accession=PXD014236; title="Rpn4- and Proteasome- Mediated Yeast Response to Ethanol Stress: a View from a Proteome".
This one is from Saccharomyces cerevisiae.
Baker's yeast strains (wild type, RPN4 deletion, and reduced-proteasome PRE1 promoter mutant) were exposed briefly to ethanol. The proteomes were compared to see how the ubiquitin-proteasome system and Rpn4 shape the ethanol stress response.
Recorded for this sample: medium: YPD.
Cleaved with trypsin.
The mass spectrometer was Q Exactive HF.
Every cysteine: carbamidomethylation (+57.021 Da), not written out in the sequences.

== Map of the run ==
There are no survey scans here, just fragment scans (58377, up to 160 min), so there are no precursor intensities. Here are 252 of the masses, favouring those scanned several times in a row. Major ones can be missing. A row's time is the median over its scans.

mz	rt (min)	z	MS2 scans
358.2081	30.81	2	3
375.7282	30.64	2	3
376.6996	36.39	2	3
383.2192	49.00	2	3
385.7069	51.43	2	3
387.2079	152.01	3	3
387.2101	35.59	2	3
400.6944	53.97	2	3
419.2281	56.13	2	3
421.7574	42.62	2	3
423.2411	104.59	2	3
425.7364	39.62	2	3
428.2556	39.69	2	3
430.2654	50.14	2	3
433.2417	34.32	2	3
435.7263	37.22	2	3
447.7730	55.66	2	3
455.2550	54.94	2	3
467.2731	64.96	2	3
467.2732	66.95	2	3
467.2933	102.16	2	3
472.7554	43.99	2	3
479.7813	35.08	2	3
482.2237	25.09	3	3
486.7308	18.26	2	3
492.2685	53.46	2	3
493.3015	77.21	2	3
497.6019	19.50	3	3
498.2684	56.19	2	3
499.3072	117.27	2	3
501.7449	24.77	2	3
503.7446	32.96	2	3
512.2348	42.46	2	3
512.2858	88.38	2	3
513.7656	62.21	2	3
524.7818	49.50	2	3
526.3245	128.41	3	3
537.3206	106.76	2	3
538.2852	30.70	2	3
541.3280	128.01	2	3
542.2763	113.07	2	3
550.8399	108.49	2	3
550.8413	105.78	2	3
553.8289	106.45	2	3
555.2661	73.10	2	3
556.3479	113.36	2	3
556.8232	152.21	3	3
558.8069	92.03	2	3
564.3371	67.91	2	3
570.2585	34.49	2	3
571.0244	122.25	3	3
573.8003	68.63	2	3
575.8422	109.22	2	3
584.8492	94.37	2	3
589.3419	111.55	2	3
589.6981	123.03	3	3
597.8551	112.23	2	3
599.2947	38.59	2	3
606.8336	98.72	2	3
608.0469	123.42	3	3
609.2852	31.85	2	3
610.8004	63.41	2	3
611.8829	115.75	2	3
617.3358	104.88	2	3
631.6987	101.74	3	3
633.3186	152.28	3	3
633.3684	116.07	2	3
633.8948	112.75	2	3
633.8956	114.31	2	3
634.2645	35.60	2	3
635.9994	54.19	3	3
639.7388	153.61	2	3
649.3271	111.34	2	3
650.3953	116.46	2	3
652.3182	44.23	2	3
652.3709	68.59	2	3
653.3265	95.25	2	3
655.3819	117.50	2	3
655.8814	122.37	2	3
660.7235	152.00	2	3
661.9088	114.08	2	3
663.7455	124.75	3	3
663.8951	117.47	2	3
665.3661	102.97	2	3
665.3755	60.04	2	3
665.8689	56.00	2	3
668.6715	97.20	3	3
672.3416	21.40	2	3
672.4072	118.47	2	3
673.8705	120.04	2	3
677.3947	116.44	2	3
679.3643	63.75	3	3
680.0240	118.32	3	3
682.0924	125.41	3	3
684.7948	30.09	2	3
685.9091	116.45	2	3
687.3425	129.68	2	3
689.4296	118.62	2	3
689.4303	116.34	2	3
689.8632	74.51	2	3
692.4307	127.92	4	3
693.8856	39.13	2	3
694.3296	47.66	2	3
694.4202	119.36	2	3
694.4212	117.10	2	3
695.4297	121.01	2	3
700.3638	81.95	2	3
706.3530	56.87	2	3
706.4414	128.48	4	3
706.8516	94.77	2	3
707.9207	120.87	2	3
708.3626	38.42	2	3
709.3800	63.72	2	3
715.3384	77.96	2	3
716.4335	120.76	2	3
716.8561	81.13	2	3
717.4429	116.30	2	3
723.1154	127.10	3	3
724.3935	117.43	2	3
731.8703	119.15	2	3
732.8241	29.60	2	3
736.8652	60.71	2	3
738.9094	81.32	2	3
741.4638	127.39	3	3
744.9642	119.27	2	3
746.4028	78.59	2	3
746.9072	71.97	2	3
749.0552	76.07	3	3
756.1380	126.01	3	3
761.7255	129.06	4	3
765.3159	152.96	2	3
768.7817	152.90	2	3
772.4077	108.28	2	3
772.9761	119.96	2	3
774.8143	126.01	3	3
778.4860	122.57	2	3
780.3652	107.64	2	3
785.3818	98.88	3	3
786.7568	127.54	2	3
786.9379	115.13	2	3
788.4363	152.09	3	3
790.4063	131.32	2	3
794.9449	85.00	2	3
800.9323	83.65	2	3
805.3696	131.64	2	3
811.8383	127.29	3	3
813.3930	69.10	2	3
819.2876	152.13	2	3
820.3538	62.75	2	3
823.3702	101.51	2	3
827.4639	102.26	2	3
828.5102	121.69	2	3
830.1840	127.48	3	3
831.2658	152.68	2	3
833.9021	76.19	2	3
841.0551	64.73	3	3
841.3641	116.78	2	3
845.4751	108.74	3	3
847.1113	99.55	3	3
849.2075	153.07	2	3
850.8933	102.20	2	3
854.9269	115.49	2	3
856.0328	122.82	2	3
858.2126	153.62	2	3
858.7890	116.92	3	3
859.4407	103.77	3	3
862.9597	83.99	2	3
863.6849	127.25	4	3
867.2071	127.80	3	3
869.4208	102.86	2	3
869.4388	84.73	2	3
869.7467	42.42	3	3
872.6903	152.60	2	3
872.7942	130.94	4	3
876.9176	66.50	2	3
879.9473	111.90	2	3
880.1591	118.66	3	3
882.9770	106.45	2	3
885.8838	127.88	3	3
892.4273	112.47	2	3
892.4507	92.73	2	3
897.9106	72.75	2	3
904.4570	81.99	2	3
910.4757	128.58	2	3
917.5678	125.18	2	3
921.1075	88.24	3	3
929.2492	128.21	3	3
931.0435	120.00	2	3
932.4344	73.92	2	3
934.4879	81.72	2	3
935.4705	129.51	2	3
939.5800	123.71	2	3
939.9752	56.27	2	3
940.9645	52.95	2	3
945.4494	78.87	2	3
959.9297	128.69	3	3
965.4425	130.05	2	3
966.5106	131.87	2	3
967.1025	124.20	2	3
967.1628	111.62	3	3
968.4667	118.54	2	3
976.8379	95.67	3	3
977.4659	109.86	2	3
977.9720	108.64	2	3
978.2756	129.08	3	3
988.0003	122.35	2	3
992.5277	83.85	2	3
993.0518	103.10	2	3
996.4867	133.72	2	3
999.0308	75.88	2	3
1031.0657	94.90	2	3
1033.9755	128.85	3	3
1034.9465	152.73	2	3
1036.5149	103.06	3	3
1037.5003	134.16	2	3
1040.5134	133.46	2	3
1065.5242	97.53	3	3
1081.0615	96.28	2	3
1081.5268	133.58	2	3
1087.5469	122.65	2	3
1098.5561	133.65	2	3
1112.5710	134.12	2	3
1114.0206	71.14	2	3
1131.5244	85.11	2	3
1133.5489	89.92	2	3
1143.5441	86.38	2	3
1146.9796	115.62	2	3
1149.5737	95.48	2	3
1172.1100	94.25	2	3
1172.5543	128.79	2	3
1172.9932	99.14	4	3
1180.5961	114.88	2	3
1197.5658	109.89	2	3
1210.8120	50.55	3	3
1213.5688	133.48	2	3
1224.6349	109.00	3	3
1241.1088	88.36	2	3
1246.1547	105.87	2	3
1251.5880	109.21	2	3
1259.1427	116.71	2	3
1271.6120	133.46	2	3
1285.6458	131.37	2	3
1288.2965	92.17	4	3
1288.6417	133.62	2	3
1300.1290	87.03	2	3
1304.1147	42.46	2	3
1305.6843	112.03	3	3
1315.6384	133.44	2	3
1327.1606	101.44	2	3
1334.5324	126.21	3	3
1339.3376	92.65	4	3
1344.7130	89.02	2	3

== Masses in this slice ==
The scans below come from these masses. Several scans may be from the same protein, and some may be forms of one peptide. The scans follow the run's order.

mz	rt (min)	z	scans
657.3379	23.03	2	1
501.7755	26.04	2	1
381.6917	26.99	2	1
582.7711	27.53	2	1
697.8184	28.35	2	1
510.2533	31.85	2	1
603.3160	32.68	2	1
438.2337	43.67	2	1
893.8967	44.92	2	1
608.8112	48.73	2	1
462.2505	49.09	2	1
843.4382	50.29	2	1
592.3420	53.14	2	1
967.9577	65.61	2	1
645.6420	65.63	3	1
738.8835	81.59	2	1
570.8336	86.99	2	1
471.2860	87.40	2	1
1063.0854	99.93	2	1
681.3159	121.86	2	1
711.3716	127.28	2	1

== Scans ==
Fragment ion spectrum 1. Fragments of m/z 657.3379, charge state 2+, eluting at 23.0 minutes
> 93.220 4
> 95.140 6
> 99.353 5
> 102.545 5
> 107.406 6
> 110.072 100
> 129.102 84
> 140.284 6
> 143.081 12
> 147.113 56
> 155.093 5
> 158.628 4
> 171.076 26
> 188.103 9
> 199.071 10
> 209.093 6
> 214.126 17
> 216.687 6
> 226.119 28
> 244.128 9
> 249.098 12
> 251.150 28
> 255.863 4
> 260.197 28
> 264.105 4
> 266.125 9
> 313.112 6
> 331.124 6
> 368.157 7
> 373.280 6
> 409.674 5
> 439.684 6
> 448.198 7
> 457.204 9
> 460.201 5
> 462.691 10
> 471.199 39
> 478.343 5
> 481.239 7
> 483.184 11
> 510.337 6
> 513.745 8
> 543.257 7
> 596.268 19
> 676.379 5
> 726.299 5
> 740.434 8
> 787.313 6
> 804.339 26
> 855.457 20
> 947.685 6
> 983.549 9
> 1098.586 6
Shortlist:
1. NTDKDTEHLIK: 99%
Source protein: UTP--glucose-1-phosphate uridylyltransferase (UGP1, P32861)
Peak assignments: 147.113 (y1), 260.197 (y2), 373.280 (y3), 510.337 (y4), 740.434 (y6), 855.457 (y7), 983.549 (y8), 1098.586 (y9), 331.124 (b3), 804.339 (b7), 471.199 (b8++), 129.102 (y1-H2O), 199.071 (b2-NH3), 313.112 (b3-H2O), 787.313 (b7-NH3), 462.691 (b8-NH3++), 188.103 (a2), 244.128 (int. DK), 251.150 (int. HL), 368.157 (int. TEH), 460.201 (int. TDKD), 481.239 (int. TEHL), 483.184 (int. DTEH), 110.072 (imm(H))

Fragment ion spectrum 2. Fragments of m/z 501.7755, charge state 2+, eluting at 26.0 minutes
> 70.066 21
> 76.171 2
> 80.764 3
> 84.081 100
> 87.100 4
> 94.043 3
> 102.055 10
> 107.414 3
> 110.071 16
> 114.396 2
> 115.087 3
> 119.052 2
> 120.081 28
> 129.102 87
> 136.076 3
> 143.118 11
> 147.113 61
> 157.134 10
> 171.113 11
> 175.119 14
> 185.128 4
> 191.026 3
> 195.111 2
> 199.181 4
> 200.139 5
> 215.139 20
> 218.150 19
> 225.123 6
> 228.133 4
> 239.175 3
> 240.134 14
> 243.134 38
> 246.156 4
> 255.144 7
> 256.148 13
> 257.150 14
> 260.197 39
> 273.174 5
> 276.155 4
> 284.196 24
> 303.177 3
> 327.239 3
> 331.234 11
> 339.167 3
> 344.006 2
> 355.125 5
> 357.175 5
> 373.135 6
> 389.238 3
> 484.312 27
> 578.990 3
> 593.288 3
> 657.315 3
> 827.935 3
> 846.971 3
Shortlist: no confident match

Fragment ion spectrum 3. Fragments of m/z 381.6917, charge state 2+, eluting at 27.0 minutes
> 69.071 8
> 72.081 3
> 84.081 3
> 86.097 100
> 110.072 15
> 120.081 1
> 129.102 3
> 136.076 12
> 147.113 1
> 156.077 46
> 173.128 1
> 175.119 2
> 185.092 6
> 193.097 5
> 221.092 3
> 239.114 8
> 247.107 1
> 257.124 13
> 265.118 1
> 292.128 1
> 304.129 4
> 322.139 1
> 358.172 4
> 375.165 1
Shortlist:
1. IAGYTTH: 85%
2. something else: 15%
Source protein: Small ribosomal subunit protein eS17B (RPS17B, P14127) (or a close relative)
Peak assignments: 156.077 (y1), 257.124 (y2), 358.172 (y3), 239.114 (y2-H2O), 193.097 (int. GY-CO), 221.092 (int. GY), 247.107 (int. YT-H2O), 265.118 (int. YT), 292.128 (int. AGY), 304.129 (int. GYT-H2O), 322.139 (int. GYT), 86.097 (imm(L/I)), 110.072 (imm(H)), 136.076 (imm(Y))

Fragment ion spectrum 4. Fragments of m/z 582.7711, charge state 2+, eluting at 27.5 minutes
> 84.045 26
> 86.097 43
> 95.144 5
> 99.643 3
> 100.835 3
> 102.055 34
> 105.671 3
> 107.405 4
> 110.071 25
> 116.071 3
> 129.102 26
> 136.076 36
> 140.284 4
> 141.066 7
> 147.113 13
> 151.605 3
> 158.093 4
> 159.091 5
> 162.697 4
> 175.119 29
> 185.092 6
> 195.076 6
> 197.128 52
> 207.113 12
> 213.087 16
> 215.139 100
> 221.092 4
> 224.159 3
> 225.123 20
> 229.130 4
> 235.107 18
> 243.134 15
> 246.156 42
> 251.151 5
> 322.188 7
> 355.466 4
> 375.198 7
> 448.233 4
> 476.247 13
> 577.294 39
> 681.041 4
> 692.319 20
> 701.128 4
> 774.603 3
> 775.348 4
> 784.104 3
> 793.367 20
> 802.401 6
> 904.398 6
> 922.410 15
Shortlist:
1. ELETDTTEAR: 99%
Source protein: Protein farnesyltransferase subunit beta (RAM1, P22007)
Peak assignments: 175.119 (y1), 246.156 (y2), 375.198 (y3), 476.247 (y4), 577.294 (y5), 692.319 (y6), 793.367 (y7), 922.410 (y8), 243.134 (b2), 158.093 (y1-NH3), 229.130 (y2-NH3), 904.398 (y8-H2O), 225.123 (b2-H2O), 102.055 (a1), 215.139 (a2), 84.045 (imm(E-H2O)), 86.097 (imm(L/I))

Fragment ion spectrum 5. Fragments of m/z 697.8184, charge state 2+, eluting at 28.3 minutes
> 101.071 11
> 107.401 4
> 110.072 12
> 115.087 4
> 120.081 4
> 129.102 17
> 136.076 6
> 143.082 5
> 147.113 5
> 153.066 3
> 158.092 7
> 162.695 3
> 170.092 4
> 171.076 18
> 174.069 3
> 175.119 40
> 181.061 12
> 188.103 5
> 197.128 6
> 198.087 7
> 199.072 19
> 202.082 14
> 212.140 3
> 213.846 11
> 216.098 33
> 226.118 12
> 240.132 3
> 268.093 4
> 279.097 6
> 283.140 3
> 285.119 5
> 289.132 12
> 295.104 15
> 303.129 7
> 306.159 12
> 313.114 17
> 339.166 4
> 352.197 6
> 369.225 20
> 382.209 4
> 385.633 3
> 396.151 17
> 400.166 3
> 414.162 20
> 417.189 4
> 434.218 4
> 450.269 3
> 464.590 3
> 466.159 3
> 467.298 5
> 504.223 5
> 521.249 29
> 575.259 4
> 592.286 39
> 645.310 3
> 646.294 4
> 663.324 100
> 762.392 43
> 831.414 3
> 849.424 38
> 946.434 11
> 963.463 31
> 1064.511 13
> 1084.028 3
Shortlist:
1. ESNTNSVAASQMR: 99%
Source protein: UTP--glucose-1-phosphate uridylyltransferase (UGP1, P32861)
Peak assignments: 175.119 (y1), 306.159 (y2), 434.218 (y3), 521.249 (y4), 592.286 (y5), 663.324 (y6), 762.392 (y7), 849.424 (y8), 963.463 (y9), 1064.511 (y10), 158.092 (y1-NH3), 289.132 (y2-NH3), 417.189 (y3-NH3), 504.223 (y4-NH3), 575.259 (y5-NH3), 645.310 (y6-H2O), 646.294 (y6-NH3), 831.414 (y8-H2O), 946.434 (y9-NH3), 199.072 (b2-H2O), 313.114 (b3-H2O), 414.162 (b4-H2O), 303.129 (a3), 115.087 (int. AA-CO), 143.082 (int. AA), 188.103 (int. NT-CO), 198.087 (int. NT-H2O), 202.082 (int. SN), 216.098 (int. NT), 101.071 (imm(Q))

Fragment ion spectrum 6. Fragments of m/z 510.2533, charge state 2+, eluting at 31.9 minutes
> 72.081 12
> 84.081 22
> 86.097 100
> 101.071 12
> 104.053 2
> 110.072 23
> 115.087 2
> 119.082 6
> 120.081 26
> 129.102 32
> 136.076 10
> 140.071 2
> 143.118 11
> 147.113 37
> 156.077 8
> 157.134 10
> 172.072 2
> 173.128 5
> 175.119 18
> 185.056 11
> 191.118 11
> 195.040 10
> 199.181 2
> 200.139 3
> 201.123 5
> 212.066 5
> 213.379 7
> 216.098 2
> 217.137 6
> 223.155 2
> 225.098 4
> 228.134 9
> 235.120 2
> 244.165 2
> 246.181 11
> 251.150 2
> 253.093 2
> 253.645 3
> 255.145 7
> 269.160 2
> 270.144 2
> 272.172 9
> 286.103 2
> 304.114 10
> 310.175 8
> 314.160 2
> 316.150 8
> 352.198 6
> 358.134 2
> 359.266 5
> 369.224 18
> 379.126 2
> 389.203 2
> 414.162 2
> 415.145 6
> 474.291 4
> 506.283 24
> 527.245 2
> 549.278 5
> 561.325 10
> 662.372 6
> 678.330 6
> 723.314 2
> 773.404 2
Shortlist:
1. DNQTSDLVK: 99%
Source protein: Small ribosomal subunit protein eS17B (RPS17B, P14127) (or a close relative)
Peak assignments: 147.113 (y1), 246.181 (y2), 359.266 (y3), 474.291 (y4), 561.325 (y5), 662.372 (y6), 358.134 (b3), 129.102 (y1-H2O), 773.404 (y7-NH3), 212.066 (b2-H2O), 286.103 (int. TSD-H2O), 304.114 (int. TSD), 316.150 (int. SDL), 72.081 (imm(V)), 84.081 (imm(K-NH3)), 86.097 (imm(L/I)), 101.071 (imm(Q))

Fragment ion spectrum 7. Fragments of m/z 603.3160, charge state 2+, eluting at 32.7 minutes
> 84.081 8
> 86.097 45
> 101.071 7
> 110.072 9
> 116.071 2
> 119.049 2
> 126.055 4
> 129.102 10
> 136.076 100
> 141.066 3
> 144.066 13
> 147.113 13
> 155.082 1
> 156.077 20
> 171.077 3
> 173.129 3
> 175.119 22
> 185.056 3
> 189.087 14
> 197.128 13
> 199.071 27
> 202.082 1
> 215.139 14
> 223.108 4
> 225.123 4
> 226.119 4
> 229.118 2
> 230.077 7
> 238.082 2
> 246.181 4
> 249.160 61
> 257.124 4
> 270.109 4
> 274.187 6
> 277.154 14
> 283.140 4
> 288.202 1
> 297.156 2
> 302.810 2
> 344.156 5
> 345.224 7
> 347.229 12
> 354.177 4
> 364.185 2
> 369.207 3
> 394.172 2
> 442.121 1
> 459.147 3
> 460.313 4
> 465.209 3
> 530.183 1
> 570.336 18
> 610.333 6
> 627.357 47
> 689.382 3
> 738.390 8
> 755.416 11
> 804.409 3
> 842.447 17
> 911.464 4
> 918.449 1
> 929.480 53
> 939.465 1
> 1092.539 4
Shortlist:
1. LYSSQGPQAVR: 99%
Source protein: Glycine cleavage system H protein, mitochondrial (GCV3, P39726)
Peak assignments: 175.119 (y1), 274.187 (y2), 345.224 (y3), 570.336 (y5), 627.357 (y6), 755.416 (y7), 842.447 (y8), 929.480 (y9), 1092.539 (y10), 277.154 (b2), 364.185 (b3), 610.333 (y6-NH3), 738.390 (y7-NH3), 911.464 (y9-H2O), 249.160 (a2), 155.082 (int. GP), 226.119 (int. PQ), 283.140 (int. QGP), 297.156 (int. PQA), 354.177 (int. GPQA), 86.097 (imm(L/I)), 101.071 (imm(Q)), 136.076 (imm(Y))

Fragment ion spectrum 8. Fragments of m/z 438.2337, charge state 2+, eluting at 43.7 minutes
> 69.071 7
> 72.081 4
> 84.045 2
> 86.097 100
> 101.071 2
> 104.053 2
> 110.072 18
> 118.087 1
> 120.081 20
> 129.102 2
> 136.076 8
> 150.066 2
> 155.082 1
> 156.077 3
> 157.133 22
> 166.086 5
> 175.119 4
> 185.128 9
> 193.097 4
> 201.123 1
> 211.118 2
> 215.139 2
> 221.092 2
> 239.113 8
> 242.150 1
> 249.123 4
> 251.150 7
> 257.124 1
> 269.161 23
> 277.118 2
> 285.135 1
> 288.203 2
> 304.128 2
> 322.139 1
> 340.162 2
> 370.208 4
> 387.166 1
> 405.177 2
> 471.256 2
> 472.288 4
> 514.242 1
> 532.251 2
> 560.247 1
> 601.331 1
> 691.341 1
Compared with scan 3, the neutral mass is about 113.08 Da heavier. Shifted by that mass: that scan's y1 to 269.161 (y2 here), y2 to 370.208 (y3 here), y3 to 471.256 (y4 here).
Shortlist:
1. IAGYTTHL: 98%
Source protein: Small ribosomal subunit protein eS17B (RPS17B, P14127) (or a close relative)
Peak assignments: 269.161 (y2), 370.208 (y3), 471.256 (y4), 691.341 (y6), 185.128 (b2), 242.150 (b3), 251.150 (y2-H2O), 157.133 (a2), 193.097 (int. GY-CO), 211.118 (int. TH-CO), 221.092 (int. GY), 239.113 (int. TH), 304.128 (int. GYT-H2O), 322.139 (int. GYT), 340.162 (int. TTH), 86.097 (imm(L/I)), 110.072 (imm(H)), 136.076 (imm(Y))

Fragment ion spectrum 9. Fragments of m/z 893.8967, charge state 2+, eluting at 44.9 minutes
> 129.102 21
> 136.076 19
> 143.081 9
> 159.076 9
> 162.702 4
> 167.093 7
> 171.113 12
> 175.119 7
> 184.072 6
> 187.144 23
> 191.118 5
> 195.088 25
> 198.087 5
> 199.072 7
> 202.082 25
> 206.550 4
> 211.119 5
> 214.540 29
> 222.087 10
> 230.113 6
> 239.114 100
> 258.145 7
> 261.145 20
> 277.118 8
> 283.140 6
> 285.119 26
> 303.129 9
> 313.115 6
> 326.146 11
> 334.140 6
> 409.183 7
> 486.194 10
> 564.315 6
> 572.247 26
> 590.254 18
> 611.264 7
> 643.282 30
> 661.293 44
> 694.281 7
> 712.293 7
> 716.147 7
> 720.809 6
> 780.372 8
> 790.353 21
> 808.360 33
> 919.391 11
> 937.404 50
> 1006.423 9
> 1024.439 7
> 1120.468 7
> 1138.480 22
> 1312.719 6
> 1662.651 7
Shortlist:
1. THSTYAFESNTNSVAAS: 99%
Source protein: UTP--glucose-1-phosphate uridylyltransferase (UGP1, P32861)
Peak assignments: 239.114 (b2), 326.146 (b3), 590.254 (b5), 661.293 (b6), 808.360 (b7), 937.404 (b8), 1024.439 (b9), 1138.480 (b10), 720.809 (b13++), 159.076 (y2-H2O), 230.113 (y3-H2O), 409.183 (b4-H2O), 572.247 (b5-H2O), 643.282 (b6-H2O), 790.353 (b7-H2O), 919.391 (b8-H2O), 1006.423 (b9-H2O), 1120.468 (b10-H2O), 611.264 (b11-H2O++), 712.293 (b13-NH3++), 211.119 (a2), 780.372 (a7), 143.081 (int. AA), 171.113 (int. VA), 184.072 (int. SN-H2O), 202.082 (int. SN), 258.145 (int. SVA), 277.118 (int. FE), 285.119 (int. SNT-H2O), 303.129 (int. SNT), 136.076 (imm(Y))

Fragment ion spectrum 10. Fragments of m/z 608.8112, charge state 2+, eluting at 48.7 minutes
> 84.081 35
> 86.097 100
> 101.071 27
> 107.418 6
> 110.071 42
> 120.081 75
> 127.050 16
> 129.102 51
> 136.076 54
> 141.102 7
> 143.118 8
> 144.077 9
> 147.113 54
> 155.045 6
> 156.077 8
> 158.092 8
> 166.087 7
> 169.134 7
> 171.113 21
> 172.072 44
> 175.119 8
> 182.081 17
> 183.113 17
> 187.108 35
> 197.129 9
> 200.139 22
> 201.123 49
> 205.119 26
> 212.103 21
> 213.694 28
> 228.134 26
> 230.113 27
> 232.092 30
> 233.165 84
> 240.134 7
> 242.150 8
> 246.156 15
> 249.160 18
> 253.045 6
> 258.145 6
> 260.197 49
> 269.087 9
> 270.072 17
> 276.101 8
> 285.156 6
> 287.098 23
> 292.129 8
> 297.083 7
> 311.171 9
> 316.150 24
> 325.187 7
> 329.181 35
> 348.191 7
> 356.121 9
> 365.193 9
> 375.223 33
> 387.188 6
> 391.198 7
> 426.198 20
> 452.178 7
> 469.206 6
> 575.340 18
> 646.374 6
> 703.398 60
Shortlist:
1. NGDNLGATVDLK: 99%
Source protein: UTP--glucose-1-phosphate uridylyltransferase (UGP1, P32861)
Peak assignments: 147.113 (y1), 260.197 (y2), 375.223 (y3), 575.340 (y5), 646.374 (y6), 703.398 (y7), 172.072 (b2), 287.098 (b3), 129.102 (y1-H2O), 155.045 (b2-NH3), 269.087 (b3-H2O), 270.072 (b3-NH3), 144.077 (a2), 212.103 (int. GAT-H2O), 230.113 (int. GAT), 242.150 (int. LGA), 285.156 (int. NLG), 316.150 (int. TVD), 329.181 (int. GATV), 387.188 (int. ATVD), 84.081 (imm(K-NH3)), 86.097 (imm(L/I))

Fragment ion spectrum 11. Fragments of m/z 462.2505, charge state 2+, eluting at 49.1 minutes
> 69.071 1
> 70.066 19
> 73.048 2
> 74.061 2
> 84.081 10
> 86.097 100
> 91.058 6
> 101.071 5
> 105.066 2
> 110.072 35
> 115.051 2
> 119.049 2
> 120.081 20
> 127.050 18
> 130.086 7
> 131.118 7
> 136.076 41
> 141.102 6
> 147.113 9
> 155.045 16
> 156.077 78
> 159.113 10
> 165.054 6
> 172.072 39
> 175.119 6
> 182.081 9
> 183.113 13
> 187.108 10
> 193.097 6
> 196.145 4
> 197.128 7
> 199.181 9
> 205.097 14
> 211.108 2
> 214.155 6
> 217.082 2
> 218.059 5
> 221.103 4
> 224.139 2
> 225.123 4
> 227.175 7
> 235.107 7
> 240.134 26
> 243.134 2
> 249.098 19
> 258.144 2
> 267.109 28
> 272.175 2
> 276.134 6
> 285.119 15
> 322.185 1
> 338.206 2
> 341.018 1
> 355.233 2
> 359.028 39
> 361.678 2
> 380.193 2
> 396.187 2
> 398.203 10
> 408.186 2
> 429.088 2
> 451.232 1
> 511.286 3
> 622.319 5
Shortlist:
1. GNLQILEH: 98%
Source protein: UTP--glucose-1-phosphate uridylyltransferase (UGP1, P32861)
Peak assignments: 156.077 (y1), 285.119 (y2), 398.203 (y3), 511.286 (y4), 172.072 (b2), 267.109 (y2-H2O), 380.193 (y3-H2O), 622.319 (y5-NH3), 155.045 (b2-NH3), 396.187 (b4-NH3), 199.181 (int. IL-CO), 225.123 (int. LE-H2O), 227.175 (int. IL), 243.134 (int. LE), 355.233 (int. LQI), 86.097 (imm(L/I)), 101.071 (imm(Q)), 110.072 (imm(H))

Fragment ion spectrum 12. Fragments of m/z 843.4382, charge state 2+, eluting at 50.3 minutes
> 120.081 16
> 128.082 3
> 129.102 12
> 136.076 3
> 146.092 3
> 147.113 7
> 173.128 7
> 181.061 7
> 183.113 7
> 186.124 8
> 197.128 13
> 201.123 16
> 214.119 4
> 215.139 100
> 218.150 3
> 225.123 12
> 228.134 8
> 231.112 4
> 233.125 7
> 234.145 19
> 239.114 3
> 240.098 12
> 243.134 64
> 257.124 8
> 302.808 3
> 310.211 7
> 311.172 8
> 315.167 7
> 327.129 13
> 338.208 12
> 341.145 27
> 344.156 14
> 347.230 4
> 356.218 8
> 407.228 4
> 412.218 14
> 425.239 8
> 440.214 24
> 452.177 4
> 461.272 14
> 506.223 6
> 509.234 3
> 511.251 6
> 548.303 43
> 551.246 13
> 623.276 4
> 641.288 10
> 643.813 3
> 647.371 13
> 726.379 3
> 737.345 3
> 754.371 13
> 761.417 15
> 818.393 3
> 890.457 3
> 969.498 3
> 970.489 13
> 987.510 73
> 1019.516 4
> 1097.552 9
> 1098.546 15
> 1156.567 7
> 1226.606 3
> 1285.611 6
Shortlist:
1. EIISQQPENVSNLSK: 99%
Source protein: UTP--glucose-1-phosphate uridylyltransferase (UGP1, P32861)
Peak assignments: 147.113 (y1), 234.145 (y2), 347.230 (y3), 461.272 (y4), 548.303 (y5), 647.371 (y6), 761.417 (y7), 890.457 (y8), 987.510 (y9), 243.134 (b2), 356.218 (b3), 129.102 (y1-H2O), 969.498 (y9-H2O), 970.489 (y9-NH3), 1097.552 (y10-H2O), 1098.546 (y10-NH3), 1226.606 (y11-NH3), 225.123 (b2-H2O), 338.208 (b3-H2O), 425.239 (b4-H2O), 215.139 (a2), 173.128 (int. IS-CO), 183.113 (int. IS-H2O), 186.124 (int. NV-CO), 201.123 (int. IS), 214.119 (int. NV), 228.134 (int. NL), 257.124 (int. QQ), 315.167 (int. SNL), 341.145 (int. PEN), 344.156 (int. SQQ), 440.214 (int. PENV), 641.288 (int. PENVSN)

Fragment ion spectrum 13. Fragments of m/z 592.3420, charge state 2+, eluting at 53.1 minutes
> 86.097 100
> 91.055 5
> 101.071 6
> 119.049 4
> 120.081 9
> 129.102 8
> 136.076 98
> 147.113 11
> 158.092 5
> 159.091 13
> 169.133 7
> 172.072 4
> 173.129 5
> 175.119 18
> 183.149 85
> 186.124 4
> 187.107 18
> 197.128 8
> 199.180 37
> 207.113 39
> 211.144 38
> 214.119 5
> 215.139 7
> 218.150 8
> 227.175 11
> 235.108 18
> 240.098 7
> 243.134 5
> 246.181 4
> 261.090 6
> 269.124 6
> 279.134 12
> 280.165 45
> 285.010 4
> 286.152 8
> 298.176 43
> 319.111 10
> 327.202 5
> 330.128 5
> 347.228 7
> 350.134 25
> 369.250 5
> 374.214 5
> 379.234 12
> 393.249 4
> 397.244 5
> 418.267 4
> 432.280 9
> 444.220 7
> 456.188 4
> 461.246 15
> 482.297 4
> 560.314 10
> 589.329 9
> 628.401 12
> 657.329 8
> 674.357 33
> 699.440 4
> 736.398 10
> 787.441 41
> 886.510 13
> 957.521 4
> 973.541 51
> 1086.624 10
Shortlist:
1. PLSVINVSAQR: 99%
Source protein: Small ribosomal subunit protein eS17B (RPS17B, P14127) (or a close relative)
Peak assignments: 175.119 (y1), 374.214 (y3), 461.246 (y4), 560.314 (y5), 674.357 (y6), 787.441 (y7), 886.510 (y8), 973.541 (y9), 1086.624 (y10), 211.144 (b2), 298.176 (b3), 397.244 (b4), 158.092 (y1-NH3), 286.152 (y2-NH3), 444.220 (y4-NH3), 657.329 (y6-NH3), 280.165 (b3-H2O), 379.234 (b4-H2O), 183.149 (a2), 369.250 (a4), 186.124 (int. NV-CO), 187.107 (int. SV), 214.119 (int. NV), 327.202 (int. VIN), 86.097 (imm(L/I)), 101.071 (imm(Q))

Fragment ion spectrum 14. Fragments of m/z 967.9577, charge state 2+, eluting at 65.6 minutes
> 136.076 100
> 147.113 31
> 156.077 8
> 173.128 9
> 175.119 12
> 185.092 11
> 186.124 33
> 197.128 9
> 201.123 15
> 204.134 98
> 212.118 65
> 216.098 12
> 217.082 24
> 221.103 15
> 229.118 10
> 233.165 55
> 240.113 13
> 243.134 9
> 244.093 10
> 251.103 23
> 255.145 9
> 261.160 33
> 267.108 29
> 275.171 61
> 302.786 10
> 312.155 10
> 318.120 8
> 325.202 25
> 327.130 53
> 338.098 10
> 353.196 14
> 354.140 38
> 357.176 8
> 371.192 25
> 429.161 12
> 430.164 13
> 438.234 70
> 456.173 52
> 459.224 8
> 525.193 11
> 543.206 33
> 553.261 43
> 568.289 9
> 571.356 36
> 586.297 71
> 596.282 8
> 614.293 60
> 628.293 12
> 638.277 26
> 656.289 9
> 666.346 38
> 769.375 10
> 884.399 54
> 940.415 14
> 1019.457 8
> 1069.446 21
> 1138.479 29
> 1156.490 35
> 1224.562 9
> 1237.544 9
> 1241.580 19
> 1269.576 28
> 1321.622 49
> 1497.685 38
Shortlist:
1. FLSEHPGGDESILDYAGK: 99%
Source protein: Ceramide very long chain fatty acid hydroxylase SCS7 (SCS7, Q03529)
Peak assignments: 147.113 (y1), 204.134 (y2), 275.171 (y3), 438.234 (y4), 553.261 (y5), 666.346 (y6), 1224.562 (y12), 1321.622 (y13), 261.160 (b2), 614.293 (b5), 940.415 (b9), 1156.490 (b11), 1269.576 (b12), 1497.685 (b14), 186.124 (y2-H2O), 459.224 (b4-H2O), 596.282 (b5-H2O), 1138.479 (b11-H2O), 233.165 (a2), 586.297 (a5), 1241.580 (a12), 173.128 (int. LS-CO), 201.123 (int. LS), 217.082 (int. SE), 229.118 (int. LD), 267.108 (int. EH), 327.130 (int. PGGD), 354.140 (int. SEH), 456.173 (int. PGGDE), 543.206 (int. PGGDES), 136.076 (imm(Y))

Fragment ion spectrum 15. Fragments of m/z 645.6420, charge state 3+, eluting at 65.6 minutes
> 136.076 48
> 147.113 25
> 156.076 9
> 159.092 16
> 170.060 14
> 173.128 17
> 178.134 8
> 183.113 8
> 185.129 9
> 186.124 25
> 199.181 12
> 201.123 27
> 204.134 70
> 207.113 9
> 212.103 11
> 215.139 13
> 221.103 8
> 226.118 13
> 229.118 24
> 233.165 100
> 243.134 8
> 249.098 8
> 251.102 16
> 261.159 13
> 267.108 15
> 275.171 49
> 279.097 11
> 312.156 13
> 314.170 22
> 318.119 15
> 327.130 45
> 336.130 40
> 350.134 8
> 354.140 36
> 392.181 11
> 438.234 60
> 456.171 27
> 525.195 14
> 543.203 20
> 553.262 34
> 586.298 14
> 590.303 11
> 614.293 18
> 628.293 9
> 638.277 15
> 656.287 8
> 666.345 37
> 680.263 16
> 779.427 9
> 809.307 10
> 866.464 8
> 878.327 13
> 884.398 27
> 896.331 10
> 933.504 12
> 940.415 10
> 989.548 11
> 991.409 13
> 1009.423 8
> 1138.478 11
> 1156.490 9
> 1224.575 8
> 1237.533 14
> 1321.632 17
The same neutral mass as scan 14, at another charge and at about the same time. Shared peaks include that scan's y1, y2, y3, y4, y5, y6, y12 and y13.
Shortlist:
1. FLSEHPGGDESILDYAGK: 99%
Source protein: Ceramide very long chain fatty acid hydroxylase SCS7 (SCS7, Q03529)
Peak assignments: 147.113 (y1), 204.134 (y2), 275.171 (y3), 438.234 (y4), 553.262 (y5), 666.345 (y6), 779.427 (y7), 866.464 (y8), 1224.575 (y12), 1321.632 (y13), 261.159 (b2), 614.293 (b5), 940.415 (b9), 1156.490 (b11), 186.124 (y2-H2O), 1138.478 (b11-H2O), 233.165 (a2), 586.298 (a5), 173.128 (int. LS-CO), 183.113 (int. LS-H2O), 201.123 (int. LS), 212.103 (int. PGG), 229.118 (int. LD), 249.098 (int. EH-H2O), 251.102 (int. DY-CO), 267.108 (int. EH), 279.097 (int. DY), 327.130 (int. PGGD), 336.130 (int. SEH-H2O), 350.134 (int. DYA), 354.140 (int. SEH), 392.181 (int. LDY), 456.171 (int. PGGDE), 543.203 (int. PGGDES), 136.076 (imm(Y))

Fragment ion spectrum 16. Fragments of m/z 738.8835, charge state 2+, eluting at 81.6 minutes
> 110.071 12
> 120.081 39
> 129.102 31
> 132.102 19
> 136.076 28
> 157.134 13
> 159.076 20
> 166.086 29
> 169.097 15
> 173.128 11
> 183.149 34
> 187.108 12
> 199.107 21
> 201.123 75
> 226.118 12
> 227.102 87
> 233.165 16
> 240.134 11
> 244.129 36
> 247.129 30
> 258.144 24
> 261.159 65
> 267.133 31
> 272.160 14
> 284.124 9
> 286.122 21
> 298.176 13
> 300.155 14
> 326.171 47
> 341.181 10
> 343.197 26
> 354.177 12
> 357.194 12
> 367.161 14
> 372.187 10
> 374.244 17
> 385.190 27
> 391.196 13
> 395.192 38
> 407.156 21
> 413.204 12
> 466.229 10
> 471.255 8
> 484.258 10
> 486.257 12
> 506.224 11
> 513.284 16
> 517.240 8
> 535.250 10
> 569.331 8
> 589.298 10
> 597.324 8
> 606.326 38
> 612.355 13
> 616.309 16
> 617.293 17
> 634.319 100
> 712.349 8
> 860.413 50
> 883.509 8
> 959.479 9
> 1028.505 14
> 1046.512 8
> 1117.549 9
Shortlist:
1. KDQYVPEVSALDL: 99%
Source protein: Small ribosomal subunit protein eS17B (RPS17B, P14127) (or a close relative)
Peak assignments: 132.102 (y1), 247.129 (y2), 244.129 (b2), 372.187 (b3), 535.250 (b4), 634.319 (b5), 860.413 (b7), 959.479 (b8), 1046.512 (b9), 1117.549 (b10), 226.118 (b2-H2O), 227.102 (b2-NH3), 354.177 (b3-H2O), 517.240 (b4-H2O), 616.309 (b5-H2O), 617.293 (b5-NH3), 1028.505 (b9-H2O), 606.326 (a5), 240.134 (int. VSA-H2O), 258.144 (int. VSA), 272.160 (int. SAL), 300.155 (int. ALD), 326.171 (int. VPE), 391.196 (int. QYV), 407.156 (int. DQY), 413.204 (int. PEVS), 506.224 (int. DQYV), 597.324 (int. PEVSAL), 136.076 (imm(Y))

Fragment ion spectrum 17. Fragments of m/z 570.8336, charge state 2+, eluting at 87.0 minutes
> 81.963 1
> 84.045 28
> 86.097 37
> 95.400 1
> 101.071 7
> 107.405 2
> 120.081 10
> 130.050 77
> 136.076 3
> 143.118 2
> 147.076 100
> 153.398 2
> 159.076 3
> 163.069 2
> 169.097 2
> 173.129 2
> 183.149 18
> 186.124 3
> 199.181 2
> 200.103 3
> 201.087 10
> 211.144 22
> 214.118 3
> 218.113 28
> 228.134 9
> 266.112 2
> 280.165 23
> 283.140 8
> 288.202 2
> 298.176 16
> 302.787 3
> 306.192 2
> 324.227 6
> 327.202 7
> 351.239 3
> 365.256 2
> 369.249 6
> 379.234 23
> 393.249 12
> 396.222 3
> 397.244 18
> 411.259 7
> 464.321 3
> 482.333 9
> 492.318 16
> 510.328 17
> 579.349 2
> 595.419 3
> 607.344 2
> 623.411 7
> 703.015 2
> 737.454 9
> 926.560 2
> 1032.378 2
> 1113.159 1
Shortlist:
1. LPLSVINVSAQ: 99%
Source protein: Small ribosomal subunit protein eS17B (RPS17B, P14127) (or a close relative)
Peak assignments: 147.076 (y1), 218.113 (y2), 211.144 (b2), 324.227 (b3), 411.259 (b4), 510.328 (b5), 623.411 (b6), 737.454 (b7), 130.050 (y1-NH3), 200.103 (y2-H2O), 201.087 (y2-NH3), 393.249 (b4-H2O), 492.318 (b5-H2O), 183.149 (a2), 482.333 (a5), 595.419 (a6), 159.076 (int. SA), 186.124 (int. NV-CO), 214.118 (int. NV), 228.134 (int. IN), 280.165 (int. PLS-H2O), 298.176 (int. PLS), 327.202 (int. VIN), 397.244 (int. PLSV), 84.045 (imm(Q-NH3)), 86.097 (imm(L/I)), 101.071 (imm(Q))

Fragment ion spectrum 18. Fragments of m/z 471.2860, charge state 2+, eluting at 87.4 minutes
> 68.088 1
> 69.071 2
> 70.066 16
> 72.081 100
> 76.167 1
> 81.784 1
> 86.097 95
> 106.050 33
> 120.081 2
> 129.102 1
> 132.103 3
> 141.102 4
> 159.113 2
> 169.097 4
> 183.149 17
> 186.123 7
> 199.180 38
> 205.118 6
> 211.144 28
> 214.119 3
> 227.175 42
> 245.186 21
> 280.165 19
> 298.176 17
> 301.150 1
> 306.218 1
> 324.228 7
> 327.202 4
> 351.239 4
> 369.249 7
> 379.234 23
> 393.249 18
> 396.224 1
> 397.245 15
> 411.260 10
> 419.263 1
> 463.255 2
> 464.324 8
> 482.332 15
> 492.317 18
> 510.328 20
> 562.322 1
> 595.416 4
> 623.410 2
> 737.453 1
Compared with scan 17, the neutral mass is about 199.10 Da lighter. Recurring here: that scan's b2, b3, b4, b5, b6 and b7.
Shortlist:
1. LPLSVINVS: 99%
Source protein: Small ribosomal subunit protein eS17B (RPS17B, P14127) (or a close relative)
Peak assignments: 106.050 (y1), 205.118 (y2), 211.144 (b2), 324.228 (b3), 411.260 (b4), 510.328 (b5), 623.410 (b6), 737.453 (b7), 301.150 (y3-H2O), 306.218 (b3-H2O), 393.249 (b4-H2O), 492.317 (b5-H2O), 183.149 (a2), 482.332 (a5), 595.416 (a6), 186.123 (int. NV-CO), 214.119 (int. NV), 280.165 (int. PLS-H2O), 298.176 (int. PLS), 327.202 (int. VIN), 397.245 (int. PLSV), 70.066 (imm(P)), 72.081 (imm(V)), 86.097 (imm(L/I))

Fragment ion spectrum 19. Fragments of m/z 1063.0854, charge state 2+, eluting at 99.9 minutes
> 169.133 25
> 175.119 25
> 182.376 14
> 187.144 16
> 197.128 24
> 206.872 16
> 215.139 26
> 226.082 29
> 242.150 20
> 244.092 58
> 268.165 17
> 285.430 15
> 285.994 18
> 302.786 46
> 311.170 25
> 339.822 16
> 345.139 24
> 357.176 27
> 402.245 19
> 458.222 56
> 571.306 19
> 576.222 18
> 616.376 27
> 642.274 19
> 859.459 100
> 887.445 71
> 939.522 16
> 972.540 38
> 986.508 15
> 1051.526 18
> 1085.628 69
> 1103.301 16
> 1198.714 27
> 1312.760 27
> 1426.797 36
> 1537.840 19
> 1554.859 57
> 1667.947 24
Shortlist:
1. LTNEIQNNLLINELTNLR: 99%
Source protein: Chromatin modification-related protein EAF5 (EAF5, P39995)
Peak assignments: 175.119 (y1), 402.245 (y3), 616.376 (y5), 859.459 (y7), 972.540 (y8), 1085.628 (y9), 1198.714 (y10), 1312.760 (y11), 1426.797 (y12), 1554.859 (y13), 1667.947 (y14), 215.139 (b2), 458.222 (b4), 571.306 (b5), 1537.840 (y13-NH3), 197.128 (b2-H2O), 311.170 (b3-H2O), 187.144 (a2), 226.082 (int. NE-H2O), 242.150 (int. IQ), 244.092 (int. NE), 345.139 (int. TNE), 357.176 (int. NEI)

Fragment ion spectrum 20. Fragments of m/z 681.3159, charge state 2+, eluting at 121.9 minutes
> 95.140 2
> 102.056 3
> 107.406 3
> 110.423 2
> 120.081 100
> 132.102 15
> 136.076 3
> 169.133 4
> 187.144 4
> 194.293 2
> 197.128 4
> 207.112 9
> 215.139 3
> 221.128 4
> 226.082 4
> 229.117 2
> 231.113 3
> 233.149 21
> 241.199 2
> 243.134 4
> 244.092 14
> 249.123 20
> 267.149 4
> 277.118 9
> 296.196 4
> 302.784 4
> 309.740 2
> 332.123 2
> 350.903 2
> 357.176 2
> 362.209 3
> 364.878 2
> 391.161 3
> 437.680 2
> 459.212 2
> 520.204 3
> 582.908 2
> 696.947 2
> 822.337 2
Shortlist:
1. FENELDSFFTL: 99%
Source protein: UTP--glucose-1-phosphate uridylyltransferase (UGP1, P32861)
Peak assignments: 132.102 (y1), 233.149 (y2), 277.118 (b2), 391.161 (b3), 520.204 (b4), 215.139 (y2-H2O), 362.209 (y3-H2O), 249.123 (a2), 226.082 (int. EN-H2O), 229.117 (int. LD), 243.134 (int. EL), 244.092 (int. EN), 357.176 (int. NEL), 102.056 (imm(E)), 120.081 (imm(F))

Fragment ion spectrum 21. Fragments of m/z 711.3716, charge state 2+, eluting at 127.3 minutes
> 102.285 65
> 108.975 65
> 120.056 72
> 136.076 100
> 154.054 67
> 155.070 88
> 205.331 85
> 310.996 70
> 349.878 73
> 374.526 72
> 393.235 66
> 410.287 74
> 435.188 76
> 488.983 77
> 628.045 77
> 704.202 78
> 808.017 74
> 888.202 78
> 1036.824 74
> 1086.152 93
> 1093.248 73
Shortlist: unassigned

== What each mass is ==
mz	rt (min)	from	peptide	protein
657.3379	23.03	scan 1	NTDKDTEHLIK	UGP1
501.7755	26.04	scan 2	unknown	-
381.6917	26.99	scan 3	IAGYTTH	RPS17B (or a close relative)
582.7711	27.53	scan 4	ELETDTTEAR	RAM1
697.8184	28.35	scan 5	ESNTNSVAASQMR	UGP1
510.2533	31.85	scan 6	DNQTSDLVK	RPS17B (or a close relative)
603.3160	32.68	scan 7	LYSSQGPQAVR	GCV3
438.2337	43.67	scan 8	IAGYTTHL	RPS17B (or a close relative)
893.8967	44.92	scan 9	THSTYAFESNTNSVAAS	UGP1
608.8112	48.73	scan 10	NGDNLGATVDLK	UGP1
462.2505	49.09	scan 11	GNLQILEH	UGP1
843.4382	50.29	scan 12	EIISQQPENVSNLSK	UGP1
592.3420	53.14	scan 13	PLSVINVSAQR	RPS17B (or a close relative)
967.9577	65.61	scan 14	FLSEHPGGDESILDYAGK	SCS7
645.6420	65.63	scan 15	FLSEHPGGDESILDYAGK	SCS7
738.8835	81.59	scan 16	KDQYVPEVSALDL	RPS17B (or a close relative)
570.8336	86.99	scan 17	LPLSVINVSAQ	RPS17B (or a close relative)
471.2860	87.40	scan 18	LPLSVINVS	RPS17B (or a close relative)
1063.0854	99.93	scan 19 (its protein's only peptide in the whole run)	LTNEIQNNLLINELTNLR	EAF5 (rests on one peptide)
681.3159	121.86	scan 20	FENELDSFFTL	UGP1
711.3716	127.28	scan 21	unknown	-

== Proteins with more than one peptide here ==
- Scans 1, 5, 9, 10, 11, 12 and 20: 7 peptides of UTP--glucose-1-phosphate uridylyltransferase (UGP1, P32861). These scans cover residues 9-28, 48-58, 89-103, 162-172, 244-255 and 492-499 of its 499 residues.
- Scans 3, 6, 8, 13, 16, 17 and 18: 7 peptides of Small ribosomal subunit protein eS17B (RPS17B, P14127). These scans cover residues 50-57, 81-93, 103-111 and 117-128 of its 136 residues. Each could also come from a close relative.